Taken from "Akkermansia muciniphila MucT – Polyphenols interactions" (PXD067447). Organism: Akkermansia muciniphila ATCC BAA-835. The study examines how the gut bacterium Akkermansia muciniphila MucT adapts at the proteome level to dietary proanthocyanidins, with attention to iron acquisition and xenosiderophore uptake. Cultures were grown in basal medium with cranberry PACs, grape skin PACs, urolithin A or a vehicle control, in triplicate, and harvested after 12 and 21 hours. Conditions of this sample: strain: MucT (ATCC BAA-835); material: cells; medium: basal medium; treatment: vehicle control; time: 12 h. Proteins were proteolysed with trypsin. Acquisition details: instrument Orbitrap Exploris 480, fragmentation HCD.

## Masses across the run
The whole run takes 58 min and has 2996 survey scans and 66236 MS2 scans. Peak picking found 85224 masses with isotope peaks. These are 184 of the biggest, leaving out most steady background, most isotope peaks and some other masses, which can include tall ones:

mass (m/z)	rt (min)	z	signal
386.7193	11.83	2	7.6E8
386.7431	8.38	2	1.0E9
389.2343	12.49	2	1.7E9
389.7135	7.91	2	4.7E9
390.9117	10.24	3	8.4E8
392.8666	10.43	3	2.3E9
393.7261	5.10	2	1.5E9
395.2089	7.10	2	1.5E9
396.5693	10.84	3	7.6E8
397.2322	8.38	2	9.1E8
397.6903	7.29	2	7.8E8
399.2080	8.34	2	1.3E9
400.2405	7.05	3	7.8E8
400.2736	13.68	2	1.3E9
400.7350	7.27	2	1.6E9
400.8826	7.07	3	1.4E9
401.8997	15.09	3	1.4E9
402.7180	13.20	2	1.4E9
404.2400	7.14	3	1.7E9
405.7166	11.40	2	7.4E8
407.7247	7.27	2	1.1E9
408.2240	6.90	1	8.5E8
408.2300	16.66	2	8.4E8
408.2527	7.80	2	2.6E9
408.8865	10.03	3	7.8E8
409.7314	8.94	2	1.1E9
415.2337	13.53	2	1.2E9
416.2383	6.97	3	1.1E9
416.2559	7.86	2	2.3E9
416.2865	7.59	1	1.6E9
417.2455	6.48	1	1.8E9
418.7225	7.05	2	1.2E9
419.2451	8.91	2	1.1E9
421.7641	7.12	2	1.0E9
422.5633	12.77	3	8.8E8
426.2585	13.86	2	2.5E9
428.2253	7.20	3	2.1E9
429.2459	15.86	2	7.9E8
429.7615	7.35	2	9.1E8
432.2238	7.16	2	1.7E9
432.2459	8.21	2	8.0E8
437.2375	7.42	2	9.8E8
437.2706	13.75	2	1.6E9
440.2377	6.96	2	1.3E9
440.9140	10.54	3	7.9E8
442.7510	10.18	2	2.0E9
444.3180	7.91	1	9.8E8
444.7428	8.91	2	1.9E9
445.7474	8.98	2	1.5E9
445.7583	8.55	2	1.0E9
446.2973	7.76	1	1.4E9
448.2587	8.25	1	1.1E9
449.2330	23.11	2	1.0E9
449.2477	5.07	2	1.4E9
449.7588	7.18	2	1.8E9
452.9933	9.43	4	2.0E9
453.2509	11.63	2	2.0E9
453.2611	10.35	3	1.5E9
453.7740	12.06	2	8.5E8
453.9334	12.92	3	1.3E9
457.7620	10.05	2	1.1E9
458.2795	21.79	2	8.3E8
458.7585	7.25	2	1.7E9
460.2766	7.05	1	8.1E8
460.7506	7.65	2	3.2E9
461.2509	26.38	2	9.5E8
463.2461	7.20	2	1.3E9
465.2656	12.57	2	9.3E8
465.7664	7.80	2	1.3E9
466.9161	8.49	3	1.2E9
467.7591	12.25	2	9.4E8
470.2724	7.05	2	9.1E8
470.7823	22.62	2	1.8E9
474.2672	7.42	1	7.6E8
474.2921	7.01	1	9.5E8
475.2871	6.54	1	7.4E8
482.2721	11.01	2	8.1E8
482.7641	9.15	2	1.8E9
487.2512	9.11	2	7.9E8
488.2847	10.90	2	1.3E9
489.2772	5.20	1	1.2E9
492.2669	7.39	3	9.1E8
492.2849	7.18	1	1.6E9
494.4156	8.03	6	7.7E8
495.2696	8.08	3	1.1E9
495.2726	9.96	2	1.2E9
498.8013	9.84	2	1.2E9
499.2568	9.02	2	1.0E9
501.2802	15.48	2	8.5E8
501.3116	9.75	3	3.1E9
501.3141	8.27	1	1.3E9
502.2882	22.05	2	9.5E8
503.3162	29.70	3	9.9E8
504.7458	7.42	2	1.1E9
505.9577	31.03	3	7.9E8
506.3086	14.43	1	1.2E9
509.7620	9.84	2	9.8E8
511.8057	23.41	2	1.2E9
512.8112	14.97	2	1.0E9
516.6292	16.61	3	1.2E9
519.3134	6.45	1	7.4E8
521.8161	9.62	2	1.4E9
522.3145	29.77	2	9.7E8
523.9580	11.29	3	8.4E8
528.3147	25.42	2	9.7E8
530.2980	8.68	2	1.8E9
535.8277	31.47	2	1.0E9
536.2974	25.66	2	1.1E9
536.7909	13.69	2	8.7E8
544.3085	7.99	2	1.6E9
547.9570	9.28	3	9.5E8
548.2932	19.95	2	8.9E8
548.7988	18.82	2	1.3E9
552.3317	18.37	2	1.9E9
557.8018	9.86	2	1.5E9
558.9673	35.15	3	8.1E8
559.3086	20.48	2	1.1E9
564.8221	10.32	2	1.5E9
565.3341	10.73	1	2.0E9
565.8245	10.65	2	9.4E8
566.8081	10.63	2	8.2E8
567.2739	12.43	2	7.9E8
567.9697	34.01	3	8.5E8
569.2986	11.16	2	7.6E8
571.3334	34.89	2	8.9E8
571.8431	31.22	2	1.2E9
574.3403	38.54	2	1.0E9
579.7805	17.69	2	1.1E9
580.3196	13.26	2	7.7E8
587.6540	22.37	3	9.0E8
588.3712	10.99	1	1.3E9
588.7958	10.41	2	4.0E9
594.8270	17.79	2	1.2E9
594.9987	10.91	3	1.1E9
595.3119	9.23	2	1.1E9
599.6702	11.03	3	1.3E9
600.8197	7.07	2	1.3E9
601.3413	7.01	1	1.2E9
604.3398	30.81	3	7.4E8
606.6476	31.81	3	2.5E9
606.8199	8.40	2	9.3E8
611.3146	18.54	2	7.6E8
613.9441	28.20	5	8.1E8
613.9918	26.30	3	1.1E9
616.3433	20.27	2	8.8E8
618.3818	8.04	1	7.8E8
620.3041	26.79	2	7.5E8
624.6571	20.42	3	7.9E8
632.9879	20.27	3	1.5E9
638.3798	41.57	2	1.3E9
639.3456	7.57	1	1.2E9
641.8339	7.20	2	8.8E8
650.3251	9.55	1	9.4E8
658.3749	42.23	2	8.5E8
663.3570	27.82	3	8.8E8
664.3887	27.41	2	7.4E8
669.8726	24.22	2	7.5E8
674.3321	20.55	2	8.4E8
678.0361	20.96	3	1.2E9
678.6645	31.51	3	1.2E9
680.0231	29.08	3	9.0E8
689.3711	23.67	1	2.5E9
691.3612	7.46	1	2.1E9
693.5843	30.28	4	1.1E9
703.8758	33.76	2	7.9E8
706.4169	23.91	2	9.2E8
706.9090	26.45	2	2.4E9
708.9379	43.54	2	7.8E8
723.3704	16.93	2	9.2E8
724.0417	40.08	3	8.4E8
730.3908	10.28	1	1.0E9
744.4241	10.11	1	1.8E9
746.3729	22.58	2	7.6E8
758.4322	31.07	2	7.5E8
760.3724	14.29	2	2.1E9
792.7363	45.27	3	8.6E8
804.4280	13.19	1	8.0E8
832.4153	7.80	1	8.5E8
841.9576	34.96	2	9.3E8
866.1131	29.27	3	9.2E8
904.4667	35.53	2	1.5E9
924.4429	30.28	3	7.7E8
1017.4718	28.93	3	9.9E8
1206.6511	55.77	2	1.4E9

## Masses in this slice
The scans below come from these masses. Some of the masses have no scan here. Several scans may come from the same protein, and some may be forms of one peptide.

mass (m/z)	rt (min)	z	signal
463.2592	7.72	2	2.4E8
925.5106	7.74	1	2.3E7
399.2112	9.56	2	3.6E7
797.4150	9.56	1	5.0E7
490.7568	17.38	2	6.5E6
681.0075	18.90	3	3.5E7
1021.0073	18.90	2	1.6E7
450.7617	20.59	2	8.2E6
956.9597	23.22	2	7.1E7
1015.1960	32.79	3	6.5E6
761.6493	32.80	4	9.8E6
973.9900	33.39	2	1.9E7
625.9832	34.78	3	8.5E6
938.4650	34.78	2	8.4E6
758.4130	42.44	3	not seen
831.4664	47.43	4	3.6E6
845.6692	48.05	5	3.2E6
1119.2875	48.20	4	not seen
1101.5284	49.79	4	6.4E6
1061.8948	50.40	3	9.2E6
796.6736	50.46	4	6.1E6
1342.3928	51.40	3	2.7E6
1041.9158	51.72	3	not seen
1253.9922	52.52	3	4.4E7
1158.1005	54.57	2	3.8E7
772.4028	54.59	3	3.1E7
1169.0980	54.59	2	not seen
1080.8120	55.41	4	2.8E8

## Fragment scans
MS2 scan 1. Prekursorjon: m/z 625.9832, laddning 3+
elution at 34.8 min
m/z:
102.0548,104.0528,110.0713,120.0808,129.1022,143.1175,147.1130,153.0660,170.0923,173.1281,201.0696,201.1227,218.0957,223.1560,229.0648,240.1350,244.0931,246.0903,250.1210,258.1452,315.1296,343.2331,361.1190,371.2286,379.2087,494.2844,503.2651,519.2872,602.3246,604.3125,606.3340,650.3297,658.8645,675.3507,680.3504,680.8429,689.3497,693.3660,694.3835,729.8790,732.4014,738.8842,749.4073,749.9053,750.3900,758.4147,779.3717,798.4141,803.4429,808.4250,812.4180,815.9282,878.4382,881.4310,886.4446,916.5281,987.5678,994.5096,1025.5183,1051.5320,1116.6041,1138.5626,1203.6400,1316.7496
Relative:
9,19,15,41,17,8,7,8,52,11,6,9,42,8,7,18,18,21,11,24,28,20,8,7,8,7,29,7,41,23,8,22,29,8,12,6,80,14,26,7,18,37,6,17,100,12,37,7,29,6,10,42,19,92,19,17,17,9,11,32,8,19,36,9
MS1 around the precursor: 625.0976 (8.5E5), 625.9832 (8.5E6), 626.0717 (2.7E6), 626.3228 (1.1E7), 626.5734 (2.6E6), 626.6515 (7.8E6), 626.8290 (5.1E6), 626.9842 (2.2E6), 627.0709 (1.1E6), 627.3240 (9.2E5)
Call: NMDQAISEALAKTPGVCK, probability 0.99
Ion assignments:
E immonium: 102.05
M immonium: 104.05
y1-H2O: 129.10
y1: 147.11
int. IS-CO: 173.13
int. IS: 201.12
a2: 218.10
b2-NH3: 229.06
int. DQ: 244.09
b2: 246.09
y2: 250.12
int. DQA: 315.13
b3: 361.12
y10++: 494.28
y5: 503.27
y12++: 602.32
y6: 604.31
y13++: 658.86
y14++: 694.38
y7: 732.40
y15-H2O++: 749.41
y15-NH3++: 749.91
y15++: 758.41
y8: 803.44
y16++: 815.93
y9: 916.53
y10: 987.57
y11: 1116.60
y12: 1203.64
Another precursor seems to contribute: HIYRHTPTLEEVFVEMTRKD, charge 4, m/z 626.07; its peaks: y4 519.29, y5 650.33, y6 779.37, b6 808.43, y7 878.44

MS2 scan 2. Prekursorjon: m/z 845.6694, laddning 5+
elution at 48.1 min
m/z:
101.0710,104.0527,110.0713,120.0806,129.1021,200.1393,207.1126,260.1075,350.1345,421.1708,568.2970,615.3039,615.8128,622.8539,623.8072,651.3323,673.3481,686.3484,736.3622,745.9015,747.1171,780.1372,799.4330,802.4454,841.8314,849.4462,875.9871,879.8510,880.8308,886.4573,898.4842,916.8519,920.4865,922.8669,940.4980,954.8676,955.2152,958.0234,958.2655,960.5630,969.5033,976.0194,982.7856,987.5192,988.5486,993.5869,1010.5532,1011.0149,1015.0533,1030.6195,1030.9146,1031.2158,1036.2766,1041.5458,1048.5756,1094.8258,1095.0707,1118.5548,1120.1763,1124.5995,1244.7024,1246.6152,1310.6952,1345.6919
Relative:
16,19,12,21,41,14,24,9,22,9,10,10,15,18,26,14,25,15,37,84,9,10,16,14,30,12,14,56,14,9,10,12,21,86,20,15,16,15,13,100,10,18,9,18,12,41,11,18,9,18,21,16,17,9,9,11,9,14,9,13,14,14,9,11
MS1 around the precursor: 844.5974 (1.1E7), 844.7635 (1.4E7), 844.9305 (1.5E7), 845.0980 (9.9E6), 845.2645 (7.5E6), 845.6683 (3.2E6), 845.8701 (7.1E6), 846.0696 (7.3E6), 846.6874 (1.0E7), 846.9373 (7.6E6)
Call: AKTGAEQISTMQVLENGQVVLIRLEGITPVKALPYETAR, probability 0.90
Ion assignments:
Q immonium: 101.07
M immonium: 104.05
b2: 200.14
int. MQ: 260.11
b12-NH3++: 615.30
y11++: 622.85
b12++: 623.81
b13++: 673.35
b7: 686.35
y6: 736.36
y20+++: 747.12
y21+++: 780.14
b8: 799.43
y23+++: 841.83
y7: 849.45
y24+++: 879.85
b9: 886.46
y8: 920.49
y25+++: 922.87
y26+++: 960.56
b10-H2O: 969.50
b10: 987.52
y27+++: 993.59
y28+++: 1036.28
y9: 1048.58
b11: 1118.55
y20++: 1120.18
y11: 1244.70
b12: 1246.62
b13: 1345.69

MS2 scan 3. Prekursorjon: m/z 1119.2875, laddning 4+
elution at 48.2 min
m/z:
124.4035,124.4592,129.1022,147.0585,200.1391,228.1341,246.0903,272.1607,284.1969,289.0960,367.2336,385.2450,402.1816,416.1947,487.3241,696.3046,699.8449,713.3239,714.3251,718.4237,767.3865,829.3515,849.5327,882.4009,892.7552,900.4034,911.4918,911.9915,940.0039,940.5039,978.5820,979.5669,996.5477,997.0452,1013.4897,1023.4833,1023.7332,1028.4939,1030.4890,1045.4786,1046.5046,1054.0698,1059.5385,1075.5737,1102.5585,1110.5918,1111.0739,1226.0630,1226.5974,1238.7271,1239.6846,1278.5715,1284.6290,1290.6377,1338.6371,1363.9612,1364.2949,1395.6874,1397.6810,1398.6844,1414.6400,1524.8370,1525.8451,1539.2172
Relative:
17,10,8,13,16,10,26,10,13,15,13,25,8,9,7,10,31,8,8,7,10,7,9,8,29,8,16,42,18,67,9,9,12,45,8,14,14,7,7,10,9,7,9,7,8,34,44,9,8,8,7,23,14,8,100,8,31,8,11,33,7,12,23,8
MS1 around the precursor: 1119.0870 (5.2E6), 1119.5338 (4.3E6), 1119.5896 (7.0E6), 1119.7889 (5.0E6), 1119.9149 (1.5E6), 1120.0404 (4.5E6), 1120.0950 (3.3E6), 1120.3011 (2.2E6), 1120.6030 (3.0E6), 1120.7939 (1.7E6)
Call: LGLTPSTAEIDDAIC(pam)NIPEFQDDKGVFDPQKYDNFISMR, probability 0.35
Ion assignments:
int. GLT: 272.16
b3: 284.20
b4-H2O: 367.23
b4: 385.25
int. IC(pam)N: 402.18
y11++: 699.84
y6: 767.39
y7: 882.40
y22+++: 892.76
y17++: 1030.49
y8: 1045.48
b13: 1284.63
y22++: 1338.64
y35+++: 1363.96
y35+++ isotope: 1364.29
y11: 1398.68
y25++: 1539.22

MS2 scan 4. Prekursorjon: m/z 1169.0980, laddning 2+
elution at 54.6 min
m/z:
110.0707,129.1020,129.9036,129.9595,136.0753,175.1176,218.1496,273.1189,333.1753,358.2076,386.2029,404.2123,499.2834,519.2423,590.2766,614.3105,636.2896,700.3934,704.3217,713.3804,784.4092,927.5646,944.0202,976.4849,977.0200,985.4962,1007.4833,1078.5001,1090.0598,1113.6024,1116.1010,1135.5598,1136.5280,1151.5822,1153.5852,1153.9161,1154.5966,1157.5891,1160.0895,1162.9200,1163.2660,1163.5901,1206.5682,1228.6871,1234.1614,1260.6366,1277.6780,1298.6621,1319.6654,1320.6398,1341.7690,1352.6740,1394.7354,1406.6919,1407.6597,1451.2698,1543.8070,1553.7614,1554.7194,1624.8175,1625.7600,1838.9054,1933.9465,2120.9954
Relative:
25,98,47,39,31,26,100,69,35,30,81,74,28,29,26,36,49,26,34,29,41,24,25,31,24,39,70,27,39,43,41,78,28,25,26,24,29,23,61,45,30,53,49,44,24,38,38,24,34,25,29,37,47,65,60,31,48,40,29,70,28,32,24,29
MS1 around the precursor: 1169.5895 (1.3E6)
Call: none found

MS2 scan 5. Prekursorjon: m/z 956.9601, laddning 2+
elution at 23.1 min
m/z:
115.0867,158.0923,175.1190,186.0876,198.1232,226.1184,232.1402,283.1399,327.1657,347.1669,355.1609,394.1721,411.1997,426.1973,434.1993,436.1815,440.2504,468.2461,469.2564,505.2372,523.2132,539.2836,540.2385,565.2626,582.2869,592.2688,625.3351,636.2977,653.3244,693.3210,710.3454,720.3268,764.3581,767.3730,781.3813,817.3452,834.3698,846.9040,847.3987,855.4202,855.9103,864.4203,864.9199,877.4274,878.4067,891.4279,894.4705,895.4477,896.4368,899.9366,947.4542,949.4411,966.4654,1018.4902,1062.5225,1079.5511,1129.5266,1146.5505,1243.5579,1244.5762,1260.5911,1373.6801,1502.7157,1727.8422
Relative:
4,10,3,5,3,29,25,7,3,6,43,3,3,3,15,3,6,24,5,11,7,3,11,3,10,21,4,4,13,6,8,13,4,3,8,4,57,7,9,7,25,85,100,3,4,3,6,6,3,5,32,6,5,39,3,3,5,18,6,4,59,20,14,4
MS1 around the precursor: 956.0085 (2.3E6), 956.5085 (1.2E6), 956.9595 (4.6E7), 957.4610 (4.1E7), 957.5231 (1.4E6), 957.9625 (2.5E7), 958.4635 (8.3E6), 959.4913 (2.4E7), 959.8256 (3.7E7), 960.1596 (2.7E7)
Call: NAPQEINQAINQSASDGR, probability 0.99
Ion assignments:
a2: 158.09
y1: 175.12
b2: 186.09
int. PQ-CO: 198.12
int. PQ: 226.12
y2: 232.14
b3: 283.14
y3: 347.17
int. PQE: 355.16
b4-NH3: 394.17
b4: 411.20
int. APQE: 426.20
y4: 434.20
int. PQEI: 468.25
y5: 505.24
b5-NH3: 523.21
b5: 540.24
y11-NH3++: 565.26
int. PQEIN: 582.29
y6: 592.27
a6: 625.34
b6-NH3: 636.30
b6: 653.32
int. PQEINQ: 710.35
y7: 720.33
b7: 767.37
y8-NH3: 817.35
y8: 834.37
y16-H2O++: 855.42
y16-NH3++: 855.91
y16++: 864.42
y16++ isotope: 864.92
b8-NH3: 878.41
y17-NH3++: 891.43
y17++: 899.94
y9: 947.45
b9-NH3: 949.44
b9: 966.47
y10: 1018.49
b10-NH3: 1062.52
b10: 1079.55
y11-NH3: 1129.53
y11: 1146.55
y12-NH3: 1243.56
y12: 1260.59
y13: 1373.68
y14: 1502.72
y16: 1727.84

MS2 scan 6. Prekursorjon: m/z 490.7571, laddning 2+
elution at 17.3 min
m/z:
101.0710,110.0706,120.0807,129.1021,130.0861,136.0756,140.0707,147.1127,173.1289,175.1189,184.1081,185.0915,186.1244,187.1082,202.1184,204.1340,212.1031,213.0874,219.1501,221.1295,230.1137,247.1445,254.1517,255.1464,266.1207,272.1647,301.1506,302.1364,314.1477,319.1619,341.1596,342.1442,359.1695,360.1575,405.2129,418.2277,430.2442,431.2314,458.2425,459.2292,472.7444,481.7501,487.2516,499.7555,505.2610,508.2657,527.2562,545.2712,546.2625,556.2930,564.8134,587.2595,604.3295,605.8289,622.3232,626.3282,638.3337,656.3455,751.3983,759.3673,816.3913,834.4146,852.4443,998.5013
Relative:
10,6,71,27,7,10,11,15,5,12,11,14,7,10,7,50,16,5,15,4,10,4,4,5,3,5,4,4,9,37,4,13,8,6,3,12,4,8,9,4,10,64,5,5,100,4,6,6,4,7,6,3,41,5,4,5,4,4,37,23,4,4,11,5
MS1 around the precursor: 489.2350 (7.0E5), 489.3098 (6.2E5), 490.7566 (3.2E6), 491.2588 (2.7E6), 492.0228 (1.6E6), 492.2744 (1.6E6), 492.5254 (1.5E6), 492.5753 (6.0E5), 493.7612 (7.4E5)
Call: QTFVSVDGK, probability 0.99
Ion assignments:
a1: 101.07
F immonium: 120.08
y1-H2O: 129.10
y1-NH3: 130.09
y1: 147.11
y2-H2O: 186.12
y2-NH3: 187.11
a2: 202.12
y2: 204.13
b2-H2O: 212.10
b2-NH3: 213.09
int. FV-CO: 219.15
b2: 230.11
int. FV: 247.14
y3-H2O: 301.15
y3-NH3: 302.14
y3: 319.16
b3-H2O: 359.17
b3-NH3: 360.16
y4: 418.23
b4-H2O: 458.24
precursor-H2O++: 481.75
y5-H2O: 487.25
y5: 505.26
b5-H2O: 545.27
y6: 604.33
y7: 751.40
b7-H2O: 759.37
b8-H2O: 816.39
y8: 852.44

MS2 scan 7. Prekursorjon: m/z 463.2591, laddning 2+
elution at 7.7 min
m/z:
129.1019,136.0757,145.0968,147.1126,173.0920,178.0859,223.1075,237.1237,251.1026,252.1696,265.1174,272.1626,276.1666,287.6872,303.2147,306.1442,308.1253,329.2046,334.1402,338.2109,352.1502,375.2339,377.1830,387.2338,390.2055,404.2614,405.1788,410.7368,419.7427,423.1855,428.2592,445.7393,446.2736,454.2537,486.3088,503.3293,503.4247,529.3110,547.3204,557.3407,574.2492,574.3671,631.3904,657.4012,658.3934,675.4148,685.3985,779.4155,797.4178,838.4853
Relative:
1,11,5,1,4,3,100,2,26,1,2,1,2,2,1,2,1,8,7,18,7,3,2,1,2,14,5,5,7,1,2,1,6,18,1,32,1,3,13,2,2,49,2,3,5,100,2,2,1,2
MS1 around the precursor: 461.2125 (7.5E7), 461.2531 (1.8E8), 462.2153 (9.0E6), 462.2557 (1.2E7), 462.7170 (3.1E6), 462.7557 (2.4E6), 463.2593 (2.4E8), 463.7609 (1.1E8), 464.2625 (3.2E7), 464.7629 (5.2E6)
Call: SYTAVTRK, probability 0.99
Ion assignments:
y1-H2O: 129.10
Y immonium: 136.08
int. TA-CO: 145.10
y1: 147.11
int. TA: 173.09
a2: 223.11
int. YT-CO: 237.12
b2: 251.10
y4++: 252.17
int. YT: 265.12
int. TAV: 272.16
y5++: 287.69
y2: 303.21
y6-H2O++: 329.20
b3-H2O: 334.14
y6++: 338.21
b3: 352.15
y3-NH3: 387.23
b7++: 390.21
y3: 404.26
b4-H2O: 405.18
y7-H2O++: 410.74
y7++: 419.74
b4: 423.19
int. AVTR: 428.26
precursor-H2O++: 454.25
y4: 503.33
y5-NH3: 557.34
y5: 574.37
y6-H2O: 657.40
y6-NH3: 658.39
y6: 675.41
y7: 838.49

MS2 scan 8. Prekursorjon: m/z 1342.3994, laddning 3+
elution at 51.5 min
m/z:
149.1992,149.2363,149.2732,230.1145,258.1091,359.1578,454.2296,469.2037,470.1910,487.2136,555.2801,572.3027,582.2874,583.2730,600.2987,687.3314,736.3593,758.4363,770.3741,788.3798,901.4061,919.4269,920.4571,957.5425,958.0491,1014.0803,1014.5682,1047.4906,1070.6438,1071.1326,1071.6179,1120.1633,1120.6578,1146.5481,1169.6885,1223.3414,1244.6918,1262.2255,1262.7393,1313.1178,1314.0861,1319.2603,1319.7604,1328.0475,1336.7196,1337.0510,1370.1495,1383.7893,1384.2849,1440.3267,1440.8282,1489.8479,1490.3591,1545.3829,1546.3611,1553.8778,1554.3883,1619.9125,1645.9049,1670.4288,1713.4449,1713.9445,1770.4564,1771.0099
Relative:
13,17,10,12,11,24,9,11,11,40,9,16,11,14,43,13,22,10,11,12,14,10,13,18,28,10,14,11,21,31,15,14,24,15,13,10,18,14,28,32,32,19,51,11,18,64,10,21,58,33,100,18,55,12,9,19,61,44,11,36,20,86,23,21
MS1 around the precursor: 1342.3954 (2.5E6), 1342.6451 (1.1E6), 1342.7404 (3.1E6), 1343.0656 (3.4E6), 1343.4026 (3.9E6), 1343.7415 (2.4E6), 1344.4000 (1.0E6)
Relative to scan 2, this peptide measures about 199.13 Da lighter. The peaks in common include scan 2's y6, y11 and y20++. Shifted by that mass: scan 2's b7 to 487.21 (b5 here), b8 to 600.30 (b6 here), b9 to 687.33 (b7 here), b10 to 788.38 (b8 here), b11 to 919.43 (b9 here).
Call: TGAEQISTMQVLENGQVVLIRLEGITPVKALPYETAR, probability 0.99
Ion assignments:
b3: 230.11
int. EQ: 258.11
b4: 359.16
b5-H2O: 469.20
b5-NH3: 470.19
b5: 487.21
a6: 572.30
b6-H2O: 582.29
b6-NH3: 583.27
b6: 600.30
b7: 687.33
y6: 736.36
y14++: 758.44
b8-H2O: 770.37
b8: 788.38
b9-H2O: 901.41
b9: 919.43
y17++: 957.54
y17++ isotope: 958.05
y18++: 1014.08
b10: 1047.49
y19++: 1070.64
y20++: 1120.16
y20++ isotope: 1120.66
b11: 1146.55
y21++: 1169.69
y11: 1244.69
y23++: 1262.23
y24++: 1319.26
y24++ isotope: 1319.76
precursor-NH3+++: 1336.72
precursor-NH3+++ isotope: 1337.05
y25++: 1383.79
y25++ isotope: 1384.28
y26++: 1440.33
y13-H2O: 1440.83
y27++: 1489.85
y27++ isotope: 1490.36
y28-NH3++: 1545.38
y28++: 1553.88
y28++ isotope: 1554.39
y31++: 1713.44

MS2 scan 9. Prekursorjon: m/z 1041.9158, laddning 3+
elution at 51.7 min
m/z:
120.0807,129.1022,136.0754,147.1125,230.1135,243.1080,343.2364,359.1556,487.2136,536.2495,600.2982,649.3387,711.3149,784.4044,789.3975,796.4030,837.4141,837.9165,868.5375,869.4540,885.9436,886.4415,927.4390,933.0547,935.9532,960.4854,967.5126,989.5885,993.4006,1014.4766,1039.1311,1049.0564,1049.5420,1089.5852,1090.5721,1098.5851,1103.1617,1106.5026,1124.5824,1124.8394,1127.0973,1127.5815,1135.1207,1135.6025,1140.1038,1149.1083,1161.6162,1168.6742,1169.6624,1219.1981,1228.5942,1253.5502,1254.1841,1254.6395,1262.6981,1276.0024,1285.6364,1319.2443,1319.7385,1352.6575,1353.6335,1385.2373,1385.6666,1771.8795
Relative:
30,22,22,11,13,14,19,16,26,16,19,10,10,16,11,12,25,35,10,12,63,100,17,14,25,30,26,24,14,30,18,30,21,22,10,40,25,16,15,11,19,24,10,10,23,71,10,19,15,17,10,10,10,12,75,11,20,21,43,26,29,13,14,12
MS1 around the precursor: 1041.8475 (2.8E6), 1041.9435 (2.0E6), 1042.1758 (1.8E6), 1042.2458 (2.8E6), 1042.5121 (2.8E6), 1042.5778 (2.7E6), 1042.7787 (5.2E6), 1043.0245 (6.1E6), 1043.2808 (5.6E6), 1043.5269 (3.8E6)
Compared with scan 8, this peptide measures about 901.45 Da lighter. The peaks in common include scan 8's b3, b4, b5 and b6. Shifted by that mass, divided by the ion's charge: that scan's y11 to 343.24 (y3 here), y24++ to 868.54 (y16++ here), y25++ to 933.05 (y17++ here), y26++ to 989.59 (y18++ here), y27++ to 1039.13 (y19++ here).
Call: TGAEQISTMQVLENGQVVLIRLEGITPVK, probability 0.90
Ion assignments:
y1-H2O: 129.10
y1: 147.11
b3: 230.11
y3: 343.24
b4: 359.16
b5: 487.21
b6: 600.30
y16++: 868.54
y17++: 933.05
y18++: 989.59
y19++: 1039.13
y20++: 1103.16
y21++: 1168.67
y22++: 1219.20
y23-NH3++: 1254.18
y23++: 1262.70
y24++: 1319.24
y24++ isotope: 1319.74

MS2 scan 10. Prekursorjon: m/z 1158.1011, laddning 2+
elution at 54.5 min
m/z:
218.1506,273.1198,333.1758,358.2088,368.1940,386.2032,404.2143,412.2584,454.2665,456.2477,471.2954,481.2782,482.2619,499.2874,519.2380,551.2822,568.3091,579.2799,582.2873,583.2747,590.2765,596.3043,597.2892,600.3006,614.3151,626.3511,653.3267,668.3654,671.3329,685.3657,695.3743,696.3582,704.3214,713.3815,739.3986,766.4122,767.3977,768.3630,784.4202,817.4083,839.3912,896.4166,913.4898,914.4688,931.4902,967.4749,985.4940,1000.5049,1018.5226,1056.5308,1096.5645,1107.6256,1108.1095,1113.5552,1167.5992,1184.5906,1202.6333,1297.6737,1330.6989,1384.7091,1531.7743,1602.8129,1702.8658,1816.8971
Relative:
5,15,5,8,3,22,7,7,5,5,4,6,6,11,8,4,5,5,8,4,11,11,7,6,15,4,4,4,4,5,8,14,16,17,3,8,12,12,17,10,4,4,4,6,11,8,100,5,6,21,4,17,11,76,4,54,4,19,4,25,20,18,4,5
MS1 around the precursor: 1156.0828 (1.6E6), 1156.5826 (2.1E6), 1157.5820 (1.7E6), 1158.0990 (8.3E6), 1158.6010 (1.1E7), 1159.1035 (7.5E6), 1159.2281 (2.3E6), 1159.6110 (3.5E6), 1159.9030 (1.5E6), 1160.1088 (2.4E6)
Call: SANLLDVAFSLAGAPALNADADAK, probability 0.99
Ion assignments:
y2: 218.15
b3: 273.12
y3: 333.18
a4: 358.21
b4-H2O: 368.19
b4: 386.20
y4: 404.21
int. ANLL: 412.26
int. NLLD: 456.25
a5: 471.30
b5-H2O: 481.28
b5-NH3: 482.26
b5: 499.29
y5: 519.24
int. PALNAD: 582.29
y6: 590.28
b6-H2O: 596.30
b6-NH3: 597.29
b6: 614.32
b7-H2O: 695.37
b7-NH3: 696.36
y7: 704.32
b7: 713.38
b8-H2O: 766.41
b8-NH3: 767.40
b8: 784.42
y8: 817.41
b9-NH3: 914.47
b9: 931.49
y10: 985.49
b10-H2O: 1000.50
b10: 1018.52
y11: 1056.53
y12: 1113.56
y13: 1184.59
b12: 1202.63
y14: 1297.67
b14: 1330.70
y15: 1384.71
y16: 1531.77
y17: 1602.81
y19: 1816.90

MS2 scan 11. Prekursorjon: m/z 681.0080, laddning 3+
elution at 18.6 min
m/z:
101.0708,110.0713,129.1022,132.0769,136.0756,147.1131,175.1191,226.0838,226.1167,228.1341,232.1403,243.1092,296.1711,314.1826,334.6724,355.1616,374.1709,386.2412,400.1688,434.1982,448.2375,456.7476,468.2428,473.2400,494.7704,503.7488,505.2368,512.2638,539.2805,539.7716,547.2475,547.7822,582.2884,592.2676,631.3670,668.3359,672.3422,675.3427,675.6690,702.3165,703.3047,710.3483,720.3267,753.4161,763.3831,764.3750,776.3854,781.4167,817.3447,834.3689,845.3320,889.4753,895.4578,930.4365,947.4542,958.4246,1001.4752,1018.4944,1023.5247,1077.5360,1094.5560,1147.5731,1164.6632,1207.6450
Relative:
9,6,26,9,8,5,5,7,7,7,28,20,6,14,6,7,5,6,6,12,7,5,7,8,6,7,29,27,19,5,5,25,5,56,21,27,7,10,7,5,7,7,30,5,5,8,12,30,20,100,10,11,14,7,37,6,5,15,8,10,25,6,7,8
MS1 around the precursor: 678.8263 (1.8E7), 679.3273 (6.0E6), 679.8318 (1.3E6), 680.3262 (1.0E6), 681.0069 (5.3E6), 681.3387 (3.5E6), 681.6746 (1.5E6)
Relative to scan 5, the neutral mass is about 128.10 Da heavier. The peaks in common include that scan's y2, y4, y5, y6, y7, y8, y9 and y10. Moved by the same mass: scan 5's b2 to 314.18 (b3 here), b5 to 668.34 (b6 here), b6 to 781.42 (b7 here), b7 to 895.46 (b8 here), b9 to 1094.56 (b10 here).
Call: KNAPQEINQAINQSASDGR, probability 0.99
Ion assignments:
Q immonium: 101.07
y1: 175.12
b2-NH3: 226.12
int. IN: 228.13
y2: 232.14
int. NQ: 243.11
b3-H2O: 296.17
b3: 314.18
b6++: 334.67
int. PQE: 355.16
y4: 434.20
b8++: 448.24
int. PQEI: 468.24
b9-NH3++: 503.75
y5: 505.24
b9++: 512.26
b10++: 547.78
int. PQEIN: 582.29
y6: 592.27
b6: 668.34
y7-H2O: 702.32
y7-NH3: 703.30
int. PQEINQ: 710.35
y7: 720.33
b7: 781.42
y8-NH3: 817.34
y8: 834.37
b8: 895.46
y9: 947.45
y10: 1018.49
b9: 1023.52
b10-NH3: 1077.54
b10: 1094.56
b11: 1207.65

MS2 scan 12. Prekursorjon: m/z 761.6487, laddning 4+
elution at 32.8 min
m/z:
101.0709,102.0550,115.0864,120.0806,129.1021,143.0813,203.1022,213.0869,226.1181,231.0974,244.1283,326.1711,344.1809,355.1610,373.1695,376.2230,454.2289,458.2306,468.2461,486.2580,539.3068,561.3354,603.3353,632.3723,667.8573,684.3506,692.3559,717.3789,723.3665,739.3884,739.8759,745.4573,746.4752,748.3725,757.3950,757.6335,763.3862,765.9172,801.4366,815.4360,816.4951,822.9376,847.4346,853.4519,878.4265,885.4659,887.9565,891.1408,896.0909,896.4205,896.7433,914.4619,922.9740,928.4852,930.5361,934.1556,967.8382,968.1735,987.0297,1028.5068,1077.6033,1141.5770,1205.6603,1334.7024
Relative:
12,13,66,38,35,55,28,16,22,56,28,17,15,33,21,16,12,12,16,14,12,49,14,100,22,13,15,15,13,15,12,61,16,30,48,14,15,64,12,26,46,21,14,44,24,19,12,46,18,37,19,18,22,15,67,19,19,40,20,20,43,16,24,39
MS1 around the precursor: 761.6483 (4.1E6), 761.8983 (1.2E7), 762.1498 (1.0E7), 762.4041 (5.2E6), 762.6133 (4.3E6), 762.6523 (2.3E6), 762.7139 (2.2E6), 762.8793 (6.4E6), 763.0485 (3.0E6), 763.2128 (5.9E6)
Call: AATELNTELQKAENPVEQFNAIAGKTGAK, probability 0.99
Ion assignments:
Q immonium: 101.07
E immonium: 102.06
a2: 115.09
F immonium: 120.08
y1-H2O: 129.10
b2: 143.08
int. TE-CO: 203.10
int. TE-H2O: 213.09
b3-H2O: 226.12
int. TE: 231.10
b3: 244.13
int. PVE: 326.17
int. TEL: 344.18
b4-H2O: 355.16
b4: 373.17
y4: 376.22
int. PVEQ: 454.23
b5-H2O: 468.25
b5: 486.26
y11++: 539.31
y6: 561.34
y12++: 603.34
y7: 632.37
y13++: 667.86
y8: 745.46
b14-H2O++: 748.37
precursor-NH3++++: 757.40
y15++: 765.92
y23+++: 815.44
y9: 816.50
y16++: 822.94
y24+++: 853.45
y25+++: 891.14
y18-NH3++: 914.46
y18++: 922.97
y10: 930.54
y26+++: 934.16
y27+++: 967.84
y27+++ isotope: 968.17
y19++: 987.03
y11: 1077.60
y12: 1205.66
y13: 1334.70

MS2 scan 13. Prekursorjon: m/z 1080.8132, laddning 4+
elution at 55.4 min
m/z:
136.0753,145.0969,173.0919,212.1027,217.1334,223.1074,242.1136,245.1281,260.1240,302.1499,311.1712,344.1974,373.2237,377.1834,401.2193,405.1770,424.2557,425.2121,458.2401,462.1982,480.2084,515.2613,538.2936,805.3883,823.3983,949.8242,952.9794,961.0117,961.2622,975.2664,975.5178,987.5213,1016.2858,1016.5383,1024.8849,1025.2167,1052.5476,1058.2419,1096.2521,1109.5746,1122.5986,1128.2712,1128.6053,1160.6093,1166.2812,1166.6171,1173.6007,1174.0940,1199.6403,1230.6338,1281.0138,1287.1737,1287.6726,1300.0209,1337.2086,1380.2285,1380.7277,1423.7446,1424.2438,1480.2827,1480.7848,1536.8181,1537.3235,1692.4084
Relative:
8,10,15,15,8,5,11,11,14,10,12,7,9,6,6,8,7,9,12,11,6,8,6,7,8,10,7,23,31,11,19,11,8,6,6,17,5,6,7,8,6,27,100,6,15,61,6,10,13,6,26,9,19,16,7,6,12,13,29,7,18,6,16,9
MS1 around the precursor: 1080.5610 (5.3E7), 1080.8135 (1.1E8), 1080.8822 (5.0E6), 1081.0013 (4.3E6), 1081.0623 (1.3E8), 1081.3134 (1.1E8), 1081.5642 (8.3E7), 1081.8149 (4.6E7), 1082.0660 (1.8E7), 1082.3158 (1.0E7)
Call: TASYGPFVNPNVLLSSVNLQNAKTQEELQSLLERAMNSR as its M+1 isotope, probability 0.75 / TASYGPFVNPNVLLSSVNLQ(deam)NAKTQEELQSLLERAMNSR, probability 0.05
A deamidated peptide is hard to tell from a heavier isotope of the unmodified one.
Ion assignments (top candidate):
Y immonium: 136.08
a2: 145.10
b2: 173.09
b3-H2O: 242.11
y2-NH3: 245.13
b3: 260.12
int. GPF: 302.15
int. VNP: 311.17
int. PFV: 344.20
int. GPFV: 401.22
b4-H2O: 405.18
int. PNVL: 424.26
int. PFVN: 458.24
b5-H2O: 462.20
b5: 480.21
b8-H2O: 805.39
b8: 823.40
y16++: 952.98
y27+++: 1024.88
y27+++ isotope: 1025.22
y18++: 1052.55
y19++: 1109.57
y30+++: 1128.27
y30+++ isotope: 1128.61
y31+++: 1166.28
y31+++ isotope: 1166.62
y20++: 1173.60
y20++ isotope: 1174.09
b23-NH3++: 1199.64
y22++: 1287.17
y11-NH3: 1287.67
y24++: 1380.23
y24++ isotope: 1380.73
y25++: 1423.74
y25++ isotope: 1424.24
y26++: 1480.28
y26++ isotope: 1480.78
y27++: 1536.82
y27++ isotope: 1537.32

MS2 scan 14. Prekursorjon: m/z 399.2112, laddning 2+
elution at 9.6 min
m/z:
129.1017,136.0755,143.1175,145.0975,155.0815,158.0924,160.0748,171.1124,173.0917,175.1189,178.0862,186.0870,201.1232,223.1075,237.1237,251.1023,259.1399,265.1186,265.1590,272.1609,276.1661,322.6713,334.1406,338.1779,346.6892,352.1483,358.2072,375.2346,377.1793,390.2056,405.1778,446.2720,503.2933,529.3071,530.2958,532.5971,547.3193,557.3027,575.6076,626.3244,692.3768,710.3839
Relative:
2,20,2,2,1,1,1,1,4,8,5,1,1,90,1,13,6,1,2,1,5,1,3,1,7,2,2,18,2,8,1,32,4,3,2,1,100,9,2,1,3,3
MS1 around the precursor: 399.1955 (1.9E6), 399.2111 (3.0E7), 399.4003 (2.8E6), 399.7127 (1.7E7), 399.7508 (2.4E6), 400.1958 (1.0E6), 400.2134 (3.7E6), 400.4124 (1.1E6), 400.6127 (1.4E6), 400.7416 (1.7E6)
Relative to scan 7, this peptide measures about 128.10 Da lighter. Shared peaks include that scan's b2 and b3. Moved by the same mass: scan 7's y2 to 175.12 (y1 here), y3 to 276.17 (y2 here), y4 to 375.23 (y3 here), y5 to 446.27 (y4 here), y6 to 547.32 (y5 here).
Call: SYTAVTR, probability 0.99
Ion assignments:
Y immonium: 136.08
int. AV-CO: 143.12
int. TA-CO: 145.10
int. TA-H2O: 155.08
y1-NH3: 158.09
int. AV: 171.11
int. TA: 173.09
y1: 175.12
int. VT: 201.12
a2: 223.11
int. YT-CO: 237.12
b2: 251.10
y2-NH3: 259.14
int. YT: 265.12
y5-H2O++: 265.16
int. TAV: 272.16
y2: 276.17
b3-H2O: 334.14
y6-H2O++: 346.69
b3: 352.15
y3-NH3: 358.21
y3: 375.23
precursor-H2O++: 390.21
b4-H2O: 405.18
y4: 446.27
y5-H2O: 529.31
y5-NH3: 530.30
y5: 547.32
y6-H2O: 692.38
y6: 710.38

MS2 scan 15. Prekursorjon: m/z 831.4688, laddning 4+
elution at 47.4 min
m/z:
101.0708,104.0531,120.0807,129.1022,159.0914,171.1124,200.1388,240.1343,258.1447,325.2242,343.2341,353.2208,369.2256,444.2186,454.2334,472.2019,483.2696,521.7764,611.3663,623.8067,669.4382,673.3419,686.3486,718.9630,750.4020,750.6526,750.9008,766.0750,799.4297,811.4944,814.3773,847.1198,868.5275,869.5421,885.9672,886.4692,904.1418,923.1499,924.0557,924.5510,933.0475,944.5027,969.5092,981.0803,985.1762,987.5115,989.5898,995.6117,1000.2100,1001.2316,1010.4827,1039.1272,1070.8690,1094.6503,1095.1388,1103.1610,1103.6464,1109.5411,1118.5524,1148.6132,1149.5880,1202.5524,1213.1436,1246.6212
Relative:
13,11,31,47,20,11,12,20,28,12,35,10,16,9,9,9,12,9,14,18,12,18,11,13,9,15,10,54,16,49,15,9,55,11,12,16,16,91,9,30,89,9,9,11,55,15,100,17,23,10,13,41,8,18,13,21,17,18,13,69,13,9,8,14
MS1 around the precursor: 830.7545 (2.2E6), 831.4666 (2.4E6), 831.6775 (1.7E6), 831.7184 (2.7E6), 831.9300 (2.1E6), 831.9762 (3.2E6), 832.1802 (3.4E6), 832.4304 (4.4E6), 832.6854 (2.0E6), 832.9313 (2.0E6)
Against scan 9, this peptide measures about 199.12 Da heavier. The peaks in common include that scan's y3, y16++, y17++, y18++, y19++ and y20++. Shifted by that mass: that scan's b5 to 686.35 (b7 here), b6 to 799.43 (b8 here).
Call: AKTGAEQISTMQVLENGQVVLIRLEGITPVK, probability 0.90
Ion assignments:
Q immonium: 101.07
M immonium: 104.05
y1-H2O: 129.10
b2: 200.14
y3-H2O: 325.22
y3: 343.23
b12++: 623.81
y12++: 669.44
b13++: 673.34
b7: 686.35
y13++: 718.96
b8: 799.43
y15++: 811.49
y16++: 868.53
b9: 886.47
y17-H2O++: 924.06
y17++: 933.05
b10-H2O: 969.51
y18-NH3++: 981.08
b10: 987.51
y18++: 989.59
y19++: 1039.13
y20-NH3++: 1094.65
y20++: 1103.16
b11: 1118.55
b12: 1246.62
Another precursor seems to contribute: IGSLWGGDLEPGGWKFLDDADVALSLKNPPR, charge 4, m/z 831.68; its peaks: b2 171.11, b3 258.14, y3 369.23, y4 483.27, y5 611.37

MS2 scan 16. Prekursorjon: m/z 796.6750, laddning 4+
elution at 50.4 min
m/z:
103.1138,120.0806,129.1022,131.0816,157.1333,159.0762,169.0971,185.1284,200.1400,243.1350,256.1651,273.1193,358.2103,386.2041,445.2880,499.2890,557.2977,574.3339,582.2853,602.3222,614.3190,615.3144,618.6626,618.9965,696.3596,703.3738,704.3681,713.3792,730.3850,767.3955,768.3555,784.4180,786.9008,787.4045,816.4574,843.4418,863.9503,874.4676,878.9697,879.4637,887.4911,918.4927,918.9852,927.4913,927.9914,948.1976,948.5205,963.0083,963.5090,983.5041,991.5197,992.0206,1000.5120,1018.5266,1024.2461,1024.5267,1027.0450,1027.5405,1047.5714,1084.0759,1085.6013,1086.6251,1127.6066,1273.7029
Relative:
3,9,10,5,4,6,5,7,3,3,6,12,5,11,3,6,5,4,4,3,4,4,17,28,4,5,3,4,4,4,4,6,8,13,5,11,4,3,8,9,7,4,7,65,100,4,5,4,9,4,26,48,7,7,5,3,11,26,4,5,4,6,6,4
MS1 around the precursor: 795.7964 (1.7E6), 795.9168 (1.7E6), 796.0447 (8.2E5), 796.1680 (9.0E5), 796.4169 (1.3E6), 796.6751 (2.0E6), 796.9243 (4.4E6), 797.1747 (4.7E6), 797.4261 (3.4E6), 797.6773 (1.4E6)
Compared with scan 10, the neutral mass is about 868.48 Da heavier. The peaks in common include that scan's b3, b4, b5, b6, b7, b8 and b10. Moved by the same mass: scan 10's y2 to 1086.63 (y10 here).
Call: SANLLDVAFSLAGAPALNADADAKAIEEARAK, probability 0.99
Ion assignments:
F immonium: 120.08
y1-H2O: 129.10
a2: 131.08
int. LA-CO: 157.13
b2: 159.08
int. AP: 169.10
int. LA: 185.13
y2-H2O: 200.14
int. IE: 243.14
b3: 273.12
a4: 358.21
b4: 386.20
y4: 445.29
b5: 499.29
y5-NH3: 557.30
y5: 574.33
int. PALNAD: 582.29
b6: 614.32
y18+++: 618.66
y18+++ isotope: 619.00
b7-NH3: 696.36
y6: 703.37
b7: 713.38
b8-NH3: 767.40
b8: 784.42
y15++: 786.90
y15++ isotope: 787.40
y7: 816.46
y16++: 843.44
y17++: 878.97
y17++ isotope: 879.46
y8: 887.49
y18-H2O++: 918.49
y18-NH3++: 918.99
y18++: 927.49
y18++ isotope: 927.99
y19++: 963.01
y19++ isotope: 963.51
y20++: 991.52
y20++ isotope: 992.02
b10-H2O: 1000.51
b10: 1018.53
y21++: 1027.05
y21++ isotope: 1027.54
y10: 1086.63

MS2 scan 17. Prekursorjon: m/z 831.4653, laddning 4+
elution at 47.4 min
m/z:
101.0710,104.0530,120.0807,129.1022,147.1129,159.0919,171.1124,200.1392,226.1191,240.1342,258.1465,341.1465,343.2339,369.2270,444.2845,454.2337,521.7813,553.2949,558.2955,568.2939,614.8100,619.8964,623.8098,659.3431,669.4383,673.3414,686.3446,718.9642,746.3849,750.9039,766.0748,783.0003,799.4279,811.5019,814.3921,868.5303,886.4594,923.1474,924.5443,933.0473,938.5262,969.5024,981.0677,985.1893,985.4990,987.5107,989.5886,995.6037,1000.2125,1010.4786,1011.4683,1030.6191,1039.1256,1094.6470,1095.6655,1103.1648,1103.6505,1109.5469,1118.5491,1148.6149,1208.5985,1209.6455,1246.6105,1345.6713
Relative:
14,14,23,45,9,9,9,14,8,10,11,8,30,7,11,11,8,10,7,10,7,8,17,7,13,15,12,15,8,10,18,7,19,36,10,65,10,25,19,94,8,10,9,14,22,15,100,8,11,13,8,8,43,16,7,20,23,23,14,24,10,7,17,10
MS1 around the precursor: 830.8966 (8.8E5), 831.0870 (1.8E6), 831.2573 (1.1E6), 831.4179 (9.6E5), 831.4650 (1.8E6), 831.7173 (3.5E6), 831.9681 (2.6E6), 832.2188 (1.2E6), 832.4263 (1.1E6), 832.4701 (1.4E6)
The same precursor as scan 15 and at about the same time. The peaks in common include that scan's y12++, y13++, y15++, y16++, y17++, y18++, y19++ and y20++.
Call: AKTGAEQISTMQVLENGQVVLIRLEGITPVK, probability 0.99
Ion assignments:
Q immonium: 101.07
M immonium: 104.05
y1-H2O: 129.10
y1: 147.11
int. GI: 171.11
b2: 200.14
y3: 343.23
y4: 444.28
b6: 558.30
b12-H2O++: 614.81
y11++: 619.90
b12++: 623.81
y12++: 669.44
b13++: 673.34
b7: 686.34
y13++: 718.96
y14++: 783.00
b8: 799.43
y15++: 811.50
y16++: 868.53
b9: 886.46
y17-NH3++: 924.54
y17++: 933.05
b10-H2O: 969.50
y18-NH3++: 981.07
b10: 987.51
y18++: 989.59
y9-NH3: 995.60
y19-NH3++: 1030.62
y19++: 1039.13
y20-NH3++: 1094.65
y20++: 1103.16
b11: 1118.55
b12: 1246.61
b13: 1345.67

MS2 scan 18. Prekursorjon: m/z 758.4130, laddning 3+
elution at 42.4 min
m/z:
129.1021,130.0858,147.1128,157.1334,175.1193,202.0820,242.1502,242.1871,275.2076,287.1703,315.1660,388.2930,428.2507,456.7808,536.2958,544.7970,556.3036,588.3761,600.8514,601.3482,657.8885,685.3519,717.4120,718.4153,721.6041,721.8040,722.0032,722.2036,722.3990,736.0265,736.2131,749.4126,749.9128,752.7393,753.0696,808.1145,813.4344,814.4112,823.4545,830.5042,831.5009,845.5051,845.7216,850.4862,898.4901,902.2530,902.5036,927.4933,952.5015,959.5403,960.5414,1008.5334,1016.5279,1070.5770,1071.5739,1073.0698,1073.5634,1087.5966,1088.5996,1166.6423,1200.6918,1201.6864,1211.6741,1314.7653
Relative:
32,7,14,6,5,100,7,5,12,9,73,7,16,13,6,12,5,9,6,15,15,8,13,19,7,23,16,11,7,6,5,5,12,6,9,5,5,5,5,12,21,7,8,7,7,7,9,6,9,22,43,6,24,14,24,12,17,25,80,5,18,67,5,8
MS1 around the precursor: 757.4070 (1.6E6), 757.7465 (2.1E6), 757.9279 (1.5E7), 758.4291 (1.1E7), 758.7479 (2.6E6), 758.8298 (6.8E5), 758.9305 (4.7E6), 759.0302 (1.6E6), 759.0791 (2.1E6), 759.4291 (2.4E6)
Call: KLQEELLRGLMEDTISLER, probability 0.90
Ion assignments:
y1: 175.12
b2: 242.19
y6: 718.42
precursor-NH3+++: 752.74
precursor-NH3+++ isotope: 753.07
y14++: 823.45
y16++: 952.50
y17++: 1016.53
y18++: 1073.07
y18++ isotope: 1073.56
Another precursor seems to contribute: SNILQELEAEIKK, charge 2, m/z 757.93; its peaks: y1 147.11, b2 202.08, y2 275.21, b3 315.17, y3 388.29, b4 428.25, y5 588.38, b6 685.35, y7 830.50, y8 959.54, y10 1200.69

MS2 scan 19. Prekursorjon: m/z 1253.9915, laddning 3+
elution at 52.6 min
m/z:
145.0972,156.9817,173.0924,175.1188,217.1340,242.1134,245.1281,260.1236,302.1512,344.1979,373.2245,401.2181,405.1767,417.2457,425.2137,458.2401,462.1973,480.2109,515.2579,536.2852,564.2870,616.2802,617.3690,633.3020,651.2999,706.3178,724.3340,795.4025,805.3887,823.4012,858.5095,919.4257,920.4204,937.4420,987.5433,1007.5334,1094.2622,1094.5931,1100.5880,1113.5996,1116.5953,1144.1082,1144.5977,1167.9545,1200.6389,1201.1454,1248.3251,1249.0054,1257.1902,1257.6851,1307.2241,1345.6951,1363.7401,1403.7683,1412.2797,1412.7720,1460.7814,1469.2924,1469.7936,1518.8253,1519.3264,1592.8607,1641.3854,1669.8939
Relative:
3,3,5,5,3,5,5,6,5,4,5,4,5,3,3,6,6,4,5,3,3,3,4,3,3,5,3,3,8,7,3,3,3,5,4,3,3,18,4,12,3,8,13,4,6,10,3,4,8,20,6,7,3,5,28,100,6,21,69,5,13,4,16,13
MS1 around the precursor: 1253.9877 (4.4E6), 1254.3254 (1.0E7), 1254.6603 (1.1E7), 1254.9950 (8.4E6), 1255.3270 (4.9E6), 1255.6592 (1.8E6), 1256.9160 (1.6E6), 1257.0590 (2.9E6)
Call: TASYGPFVNPNVLLSSVNLQNAKTQEELQSLLER, probability 0.99
Ion assignments:
a2: 145.10
b2: 173.09
y1: 175.12
b3-H2O: 242.11
b3: 260.12
int. GPF: 302.15
int. PFV: 344.20
int. GPFV: 401.22
b4-H2O: 405.18
y3: 417.25
int. VNPN: 425.21
int. PFVN: 458.24
b5-H2O: 462.20
b5: 480.21
y5: 617.37
b7-H2O: 706.32
b7: 724.33
a8: 795.40
b8-H2O: 805.39
b8: 823.40
y7: 858.51
b9-H2O: 919.43
b9-NH3: 920.42
b9: 937.44
y8: 987.54
y17++: 1007.53
y19++: 1100.59
y9: 1116.60
y20++: 1144.11
y21++: 1200.64
y21++ isotope: 1201.15
precursor-NH3+++: 1248.33
y22++: 1257.19
y22++ isotope: 1257.69
y11: 1345.70
y24++: 1363.74
y25-NH3++: 1403.77
y25++: 1412.28
y26-NH3++: 1460.78
y26++: 1469.29
y26++ isotope: 1469.79
y27++: 1518.83
y27++ isotope: 1519.33

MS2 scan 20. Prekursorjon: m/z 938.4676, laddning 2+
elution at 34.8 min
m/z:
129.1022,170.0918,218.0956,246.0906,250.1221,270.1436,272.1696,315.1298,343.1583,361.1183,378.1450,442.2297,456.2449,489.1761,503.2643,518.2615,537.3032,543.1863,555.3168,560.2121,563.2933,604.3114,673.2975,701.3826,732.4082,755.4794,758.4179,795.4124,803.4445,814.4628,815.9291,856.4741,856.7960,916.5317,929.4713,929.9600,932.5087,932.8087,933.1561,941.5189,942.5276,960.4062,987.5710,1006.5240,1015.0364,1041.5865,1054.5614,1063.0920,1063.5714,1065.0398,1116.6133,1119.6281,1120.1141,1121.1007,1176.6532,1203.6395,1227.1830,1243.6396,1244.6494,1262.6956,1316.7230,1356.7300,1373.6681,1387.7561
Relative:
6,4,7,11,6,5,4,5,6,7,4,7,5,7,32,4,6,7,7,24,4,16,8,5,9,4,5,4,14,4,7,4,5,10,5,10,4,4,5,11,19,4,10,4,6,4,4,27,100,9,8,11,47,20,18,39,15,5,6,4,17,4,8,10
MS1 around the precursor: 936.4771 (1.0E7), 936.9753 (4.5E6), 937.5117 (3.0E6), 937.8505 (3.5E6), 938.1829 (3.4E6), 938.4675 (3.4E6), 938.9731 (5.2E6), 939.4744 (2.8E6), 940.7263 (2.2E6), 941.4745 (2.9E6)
The same neutral mass as scan 1, at another charge and at about the same time. The peaks in common include scan 1's y7, y8, y9, y10, y11, y12, y15++ and y16++.
Call: NMDQAISEALAKTPGVCK, probability 0.99
Ion assignments:
y1-H2O: 129.10
a2: 218.10
b2: 246.09
y2: 250.12
int. DQA: 315.13
b3: 361.12
b4: 489.18
y5: 503.26
b5-NH3: 543.19
b5: 560.21
y6: 604.31
b6: 673.30
y7: 732.41
y15++: 758.42
y8: 803.44
y16++: 815.93
y9: 916.53
precursor-H2O++: 929.47
precursor-NH3++: 929.96
b9: 960.41
y10: 987.57
y11: 1116.61
y12: 1203.64
y13: 1316.72
b13: 1373.67
y14: 1387.76

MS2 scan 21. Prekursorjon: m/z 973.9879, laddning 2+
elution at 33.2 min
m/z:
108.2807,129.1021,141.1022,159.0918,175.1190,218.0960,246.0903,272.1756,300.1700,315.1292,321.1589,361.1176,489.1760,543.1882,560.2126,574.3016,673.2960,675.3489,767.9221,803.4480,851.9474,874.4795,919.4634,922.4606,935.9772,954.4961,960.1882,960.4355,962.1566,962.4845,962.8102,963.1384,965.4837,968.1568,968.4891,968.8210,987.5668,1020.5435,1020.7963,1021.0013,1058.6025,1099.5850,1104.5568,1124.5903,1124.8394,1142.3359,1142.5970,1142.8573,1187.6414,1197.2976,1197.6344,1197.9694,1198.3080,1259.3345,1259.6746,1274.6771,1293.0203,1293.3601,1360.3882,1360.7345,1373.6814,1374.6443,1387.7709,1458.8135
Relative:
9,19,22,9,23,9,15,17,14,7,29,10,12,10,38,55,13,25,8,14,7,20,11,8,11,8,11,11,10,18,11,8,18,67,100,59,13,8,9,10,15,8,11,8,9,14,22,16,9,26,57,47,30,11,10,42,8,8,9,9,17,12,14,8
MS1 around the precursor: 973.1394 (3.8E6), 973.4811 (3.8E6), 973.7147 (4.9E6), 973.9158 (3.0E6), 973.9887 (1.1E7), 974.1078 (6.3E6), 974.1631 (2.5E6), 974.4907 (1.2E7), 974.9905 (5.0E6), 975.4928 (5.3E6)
Relative to scan 1, this peptide measures about 71.03 Da heavier. Shared peaks include that scan's b2 and b3. Moved by the same mass: that scan's y2 to 321.16, y5 to 574.30, y6 to 675.35, y7 to 803.45, y8 to 874.48.
Call: NMDQAISEALAKTPGVC(pam)K, probability 0.75
Ion assignments:
y1-H2O: 129.10
a2: 218.10
b2: 246.09
int. DQA: 315.13
y2: 321.16
b3: 361.12
b4: 489.18
b5-NH3: 543.19
b5: 560.21
y5: 574.30
b6: 673.30
y6: 675.35
y7: 803.45
y8: 874.48
y9: 987.57
y10: 1058.60
y11: 1187.64
y12: 1274.68
b13: 1373.68
y13: 1387.77

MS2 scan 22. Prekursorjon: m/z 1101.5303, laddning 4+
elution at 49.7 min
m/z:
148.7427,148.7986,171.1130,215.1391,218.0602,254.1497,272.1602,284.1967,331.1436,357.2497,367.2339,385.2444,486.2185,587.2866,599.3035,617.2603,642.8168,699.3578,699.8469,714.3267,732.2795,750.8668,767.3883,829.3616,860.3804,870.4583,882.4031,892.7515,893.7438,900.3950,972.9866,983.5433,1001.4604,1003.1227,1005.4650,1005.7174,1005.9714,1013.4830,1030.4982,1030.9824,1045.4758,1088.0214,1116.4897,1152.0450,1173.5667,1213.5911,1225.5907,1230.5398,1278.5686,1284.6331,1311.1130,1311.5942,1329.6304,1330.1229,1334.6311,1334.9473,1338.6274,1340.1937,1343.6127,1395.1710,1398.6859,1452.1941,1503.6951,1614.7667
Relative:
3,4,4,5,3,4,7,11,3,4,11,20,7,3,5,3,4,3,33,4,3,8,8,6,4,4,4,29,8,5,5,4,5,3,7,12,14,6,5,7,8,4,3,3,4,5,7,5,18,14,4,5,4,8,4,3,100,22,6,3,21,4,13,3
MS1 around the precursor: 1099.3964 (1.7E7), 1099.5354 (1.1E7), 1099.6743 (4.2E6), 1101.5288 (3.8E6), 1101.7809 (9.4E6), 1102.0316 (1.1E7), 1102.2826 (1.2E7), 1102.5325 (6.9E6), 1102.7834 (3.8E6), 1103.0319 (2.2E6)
Call: LGLTPSTAEIDDAICNIPEFQDDKGVFDPQKYDNFISMR, probability 0.99
Ion assignments:
b2: 171.11
int. LT: 215.14
int. CN: 218.06
int. GLT-H2O: 254.15
int. GLT: 272.16
b3: 284.20
int. ICN: 331.14
a4: 357.25
b4-H2O: 367.23
b4: 385.24
int. PSTAE: 486.22
y9++: 587.29
int. PSTAEI: 599.30
int. PEFQD: 617.26
y11++: 699.85
int. PEFQDD: 732.28
y6: 767.39
b9: 870.46
y22+++: 892.75
y16++: 972.99
b10: 983.54
y17++: 1030.50
y8: 1045.48
y18++: 1088.02
y19++: 1152.05
y9: 1173.57
b12: 1213.59
y20++: 1225.59
b13: 1284.63
y22-H2O++: 1329.63
y22-NH3++: 1330.12
y22++: 1338.63
y23++: 1395.17
y11: 1398.69
y24++: 1452.19
y25++: 1503.70
b16: 1614.77

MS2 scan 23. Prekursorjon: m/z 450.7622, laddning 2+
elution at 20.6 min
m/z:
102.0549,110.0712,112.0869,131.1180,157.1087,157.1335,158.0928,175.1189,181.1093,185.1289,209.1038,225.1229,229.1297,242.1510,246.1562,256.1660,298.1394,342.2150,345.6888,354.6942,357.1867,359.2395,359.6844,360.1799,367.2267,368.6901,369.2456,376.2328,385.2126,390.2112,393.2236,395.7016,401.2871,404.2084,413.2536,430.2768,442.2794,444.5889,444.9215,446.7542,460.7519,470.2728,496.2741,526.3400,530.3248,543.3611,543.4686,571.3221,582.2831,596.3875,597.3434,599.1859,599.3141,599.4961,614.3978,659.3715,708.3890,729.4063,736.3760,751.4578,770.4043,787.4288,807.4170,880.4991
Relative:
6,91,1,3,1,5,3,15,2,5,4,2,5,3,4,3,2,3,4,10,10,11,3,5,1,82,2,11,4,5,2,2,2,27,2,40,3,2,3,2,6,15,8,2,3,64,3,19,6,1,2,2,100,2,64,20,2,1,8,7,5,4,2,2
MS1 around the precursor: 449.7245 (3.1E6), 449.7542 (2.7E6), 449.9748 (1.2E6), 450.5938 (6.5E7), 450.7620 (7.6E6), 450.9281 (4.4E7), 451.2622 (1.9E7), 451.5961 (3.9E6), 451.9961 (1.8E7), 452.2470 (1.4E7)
Call: LQEELLR, probability 0.45 / IQEELLR, probability 0.45
I/L variants: identical fragment masses.
Ion assignments (top candidate):
E immonium: 102.05
R-NH3 immonium: 112.09
y1-H2O: 157.11
y1-NH3: 158.09
y1: 175.12
b2-NH3: 225.12
b2: 242.15
y6-H2O++: 385.21
y3: 401.29
y4: 530.32
y5: 659.37
b6-H2O: 708.39
y6-NH3: 770.40
y6: 787.43
Another precursor seems to contribute: RAELEHALALAR, charge 3, m/z 450.59; its peaks: y2 246.16, b3 357.19, y3 359.24, y4 430.28, b4 470.27, y5 543.36, b5 599.31, y6 614.40, b6 736.38, y7 751.46, y8 880.50

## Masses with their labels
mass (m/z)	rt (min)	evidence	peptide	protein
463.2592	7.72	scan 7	SYTAVTRK	Uncharacterized protein (B2ULN2)
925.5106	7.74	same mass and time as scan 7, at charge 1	SYTAVTRK	Uncharacterized protein (B2ULN2)
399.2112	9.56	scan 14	SYTAVTR	Uncharacterized protein (B2ULN2)
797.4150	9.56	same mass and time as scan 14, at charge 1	SYTAVTR	Uncharacterized protein (B2ULN2)
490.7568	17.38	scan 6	QTFVSVDGK	Uncharacterized protein (B2ULN2)
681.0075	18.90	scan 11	KNAPQEINQAINQSASDGR	Uncharacterized protein (B2ULN2)
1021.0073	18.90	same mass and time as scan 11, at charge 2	KNAPQEINQAINQSASDGR	Uncharacterized protein (B2ULN2)
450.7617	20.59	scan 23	LQEELLR (I or L uncertain)	Uncharacterized protein (B2ULN2)
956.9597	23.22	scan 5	NAPQEINQAINQSASDGR	Uncharacterized protein (B2ULN2)
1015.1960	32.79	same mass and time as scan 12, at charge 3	AATELNTELQKAENPVEQFNAIAGKTGAK	Uncharacterized protein (B2ULN2)
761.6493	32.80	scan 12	AATELNTELQKAENPVEQFNAIAGKTGAK	Uncharacterized protein (B2ULN2)
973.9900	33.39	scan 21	NMDQAISEALAKTPGVC(pam)K (uncertain)	Uncharacterized protein (B2ULN2), if the peptide is right
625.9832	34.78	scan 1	NMDQAISEALAKTPGVCK	Uncharacterized protein (B2ULN2)
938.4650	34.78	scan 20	NMDQAISEALAKTPGVCK	Uncharacterized protein (B2ULN2)
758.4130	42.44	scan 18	KLQEELLRGLMEDTISLER	Uncharacterized protein (B2ULN2)
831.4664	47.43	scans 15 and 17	AKTGAEQISTMQVLENGQVVLIRLEGITPVK	Uncharacterized protein (B2ULN2)
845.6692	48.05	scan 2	AKTGAEQISTMQVLENGQVVLIRLEGITPVKALPYETAR	Uncharacterized protein (B2ULN2)
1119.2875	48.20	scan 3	LGLTPSTAEIDDAIC(pam)NIPEFQDDKGVFDPQKYDNFISMR (only a guess)	Uncharacterized protein (B2ULN2), if the peptide is right
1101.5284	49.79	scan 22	LGLTPSTAEIDDAICNIPEFQDDKGVFDPQKYDNFISMR	Uncharacterized protein (B2ULN2)
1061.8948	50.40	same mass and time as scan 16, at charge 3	SANLLDVAFSLAGAPALNADADAKAIEEARAK	Uncharacterized protein (B2ULN2)
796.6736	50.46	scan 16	SANLLDVAFSLAGAPALNADADAKAIEEARAK	Uncharacterized protein (B2ULN2)
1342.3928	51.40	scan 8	TGAEQISTMQVLENGQVVLIRLEGITPVKALPYETAR	Uncharacterized protein (B2ULN2)
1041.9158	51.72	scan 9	TGAEQISTMQVLENGQVVLIRLEGITPVK	Uncharacterized protein (B2ULN2)
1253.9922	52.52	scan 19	TASYGPFVNPNVLLSSVNLQNAKTQEELQSLLER	Uncharacterized protein (B2ULN2)
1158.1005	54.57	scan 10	SANLLDVAFSLAGAPALNADADAK	Uncharacterized protein (B2ULN2)
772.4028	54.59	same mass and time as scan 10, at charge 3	SANLLDVAFSLAGAPALNADADAK	Uncharacterized protein (B2ULN2)
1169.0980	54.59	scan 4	unassigned	-
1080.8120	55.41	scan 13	TASYGPFVNPNVLLSSVNLQNAKTQEELQSLLERAMNSR as its M+1 isotope (uncertain)	Uncharacterized protein (B2ULN2), if the peptide is right

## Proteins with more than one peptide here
- Scans 1, 2, 5, 6, 7, 8, 9, 10, 11, 12, 14, 15, 16, 17, 18, 19, 20, 22 and 23: 17 peptides of Uncharacterized protein (Amuc_1599, B2ULN2). These scans cover residues 41-49, 118-156, 162-180, 294-311, 316-410 and 429-491 of its 591 residues. Scans 3, 13 and 21 may belong here too.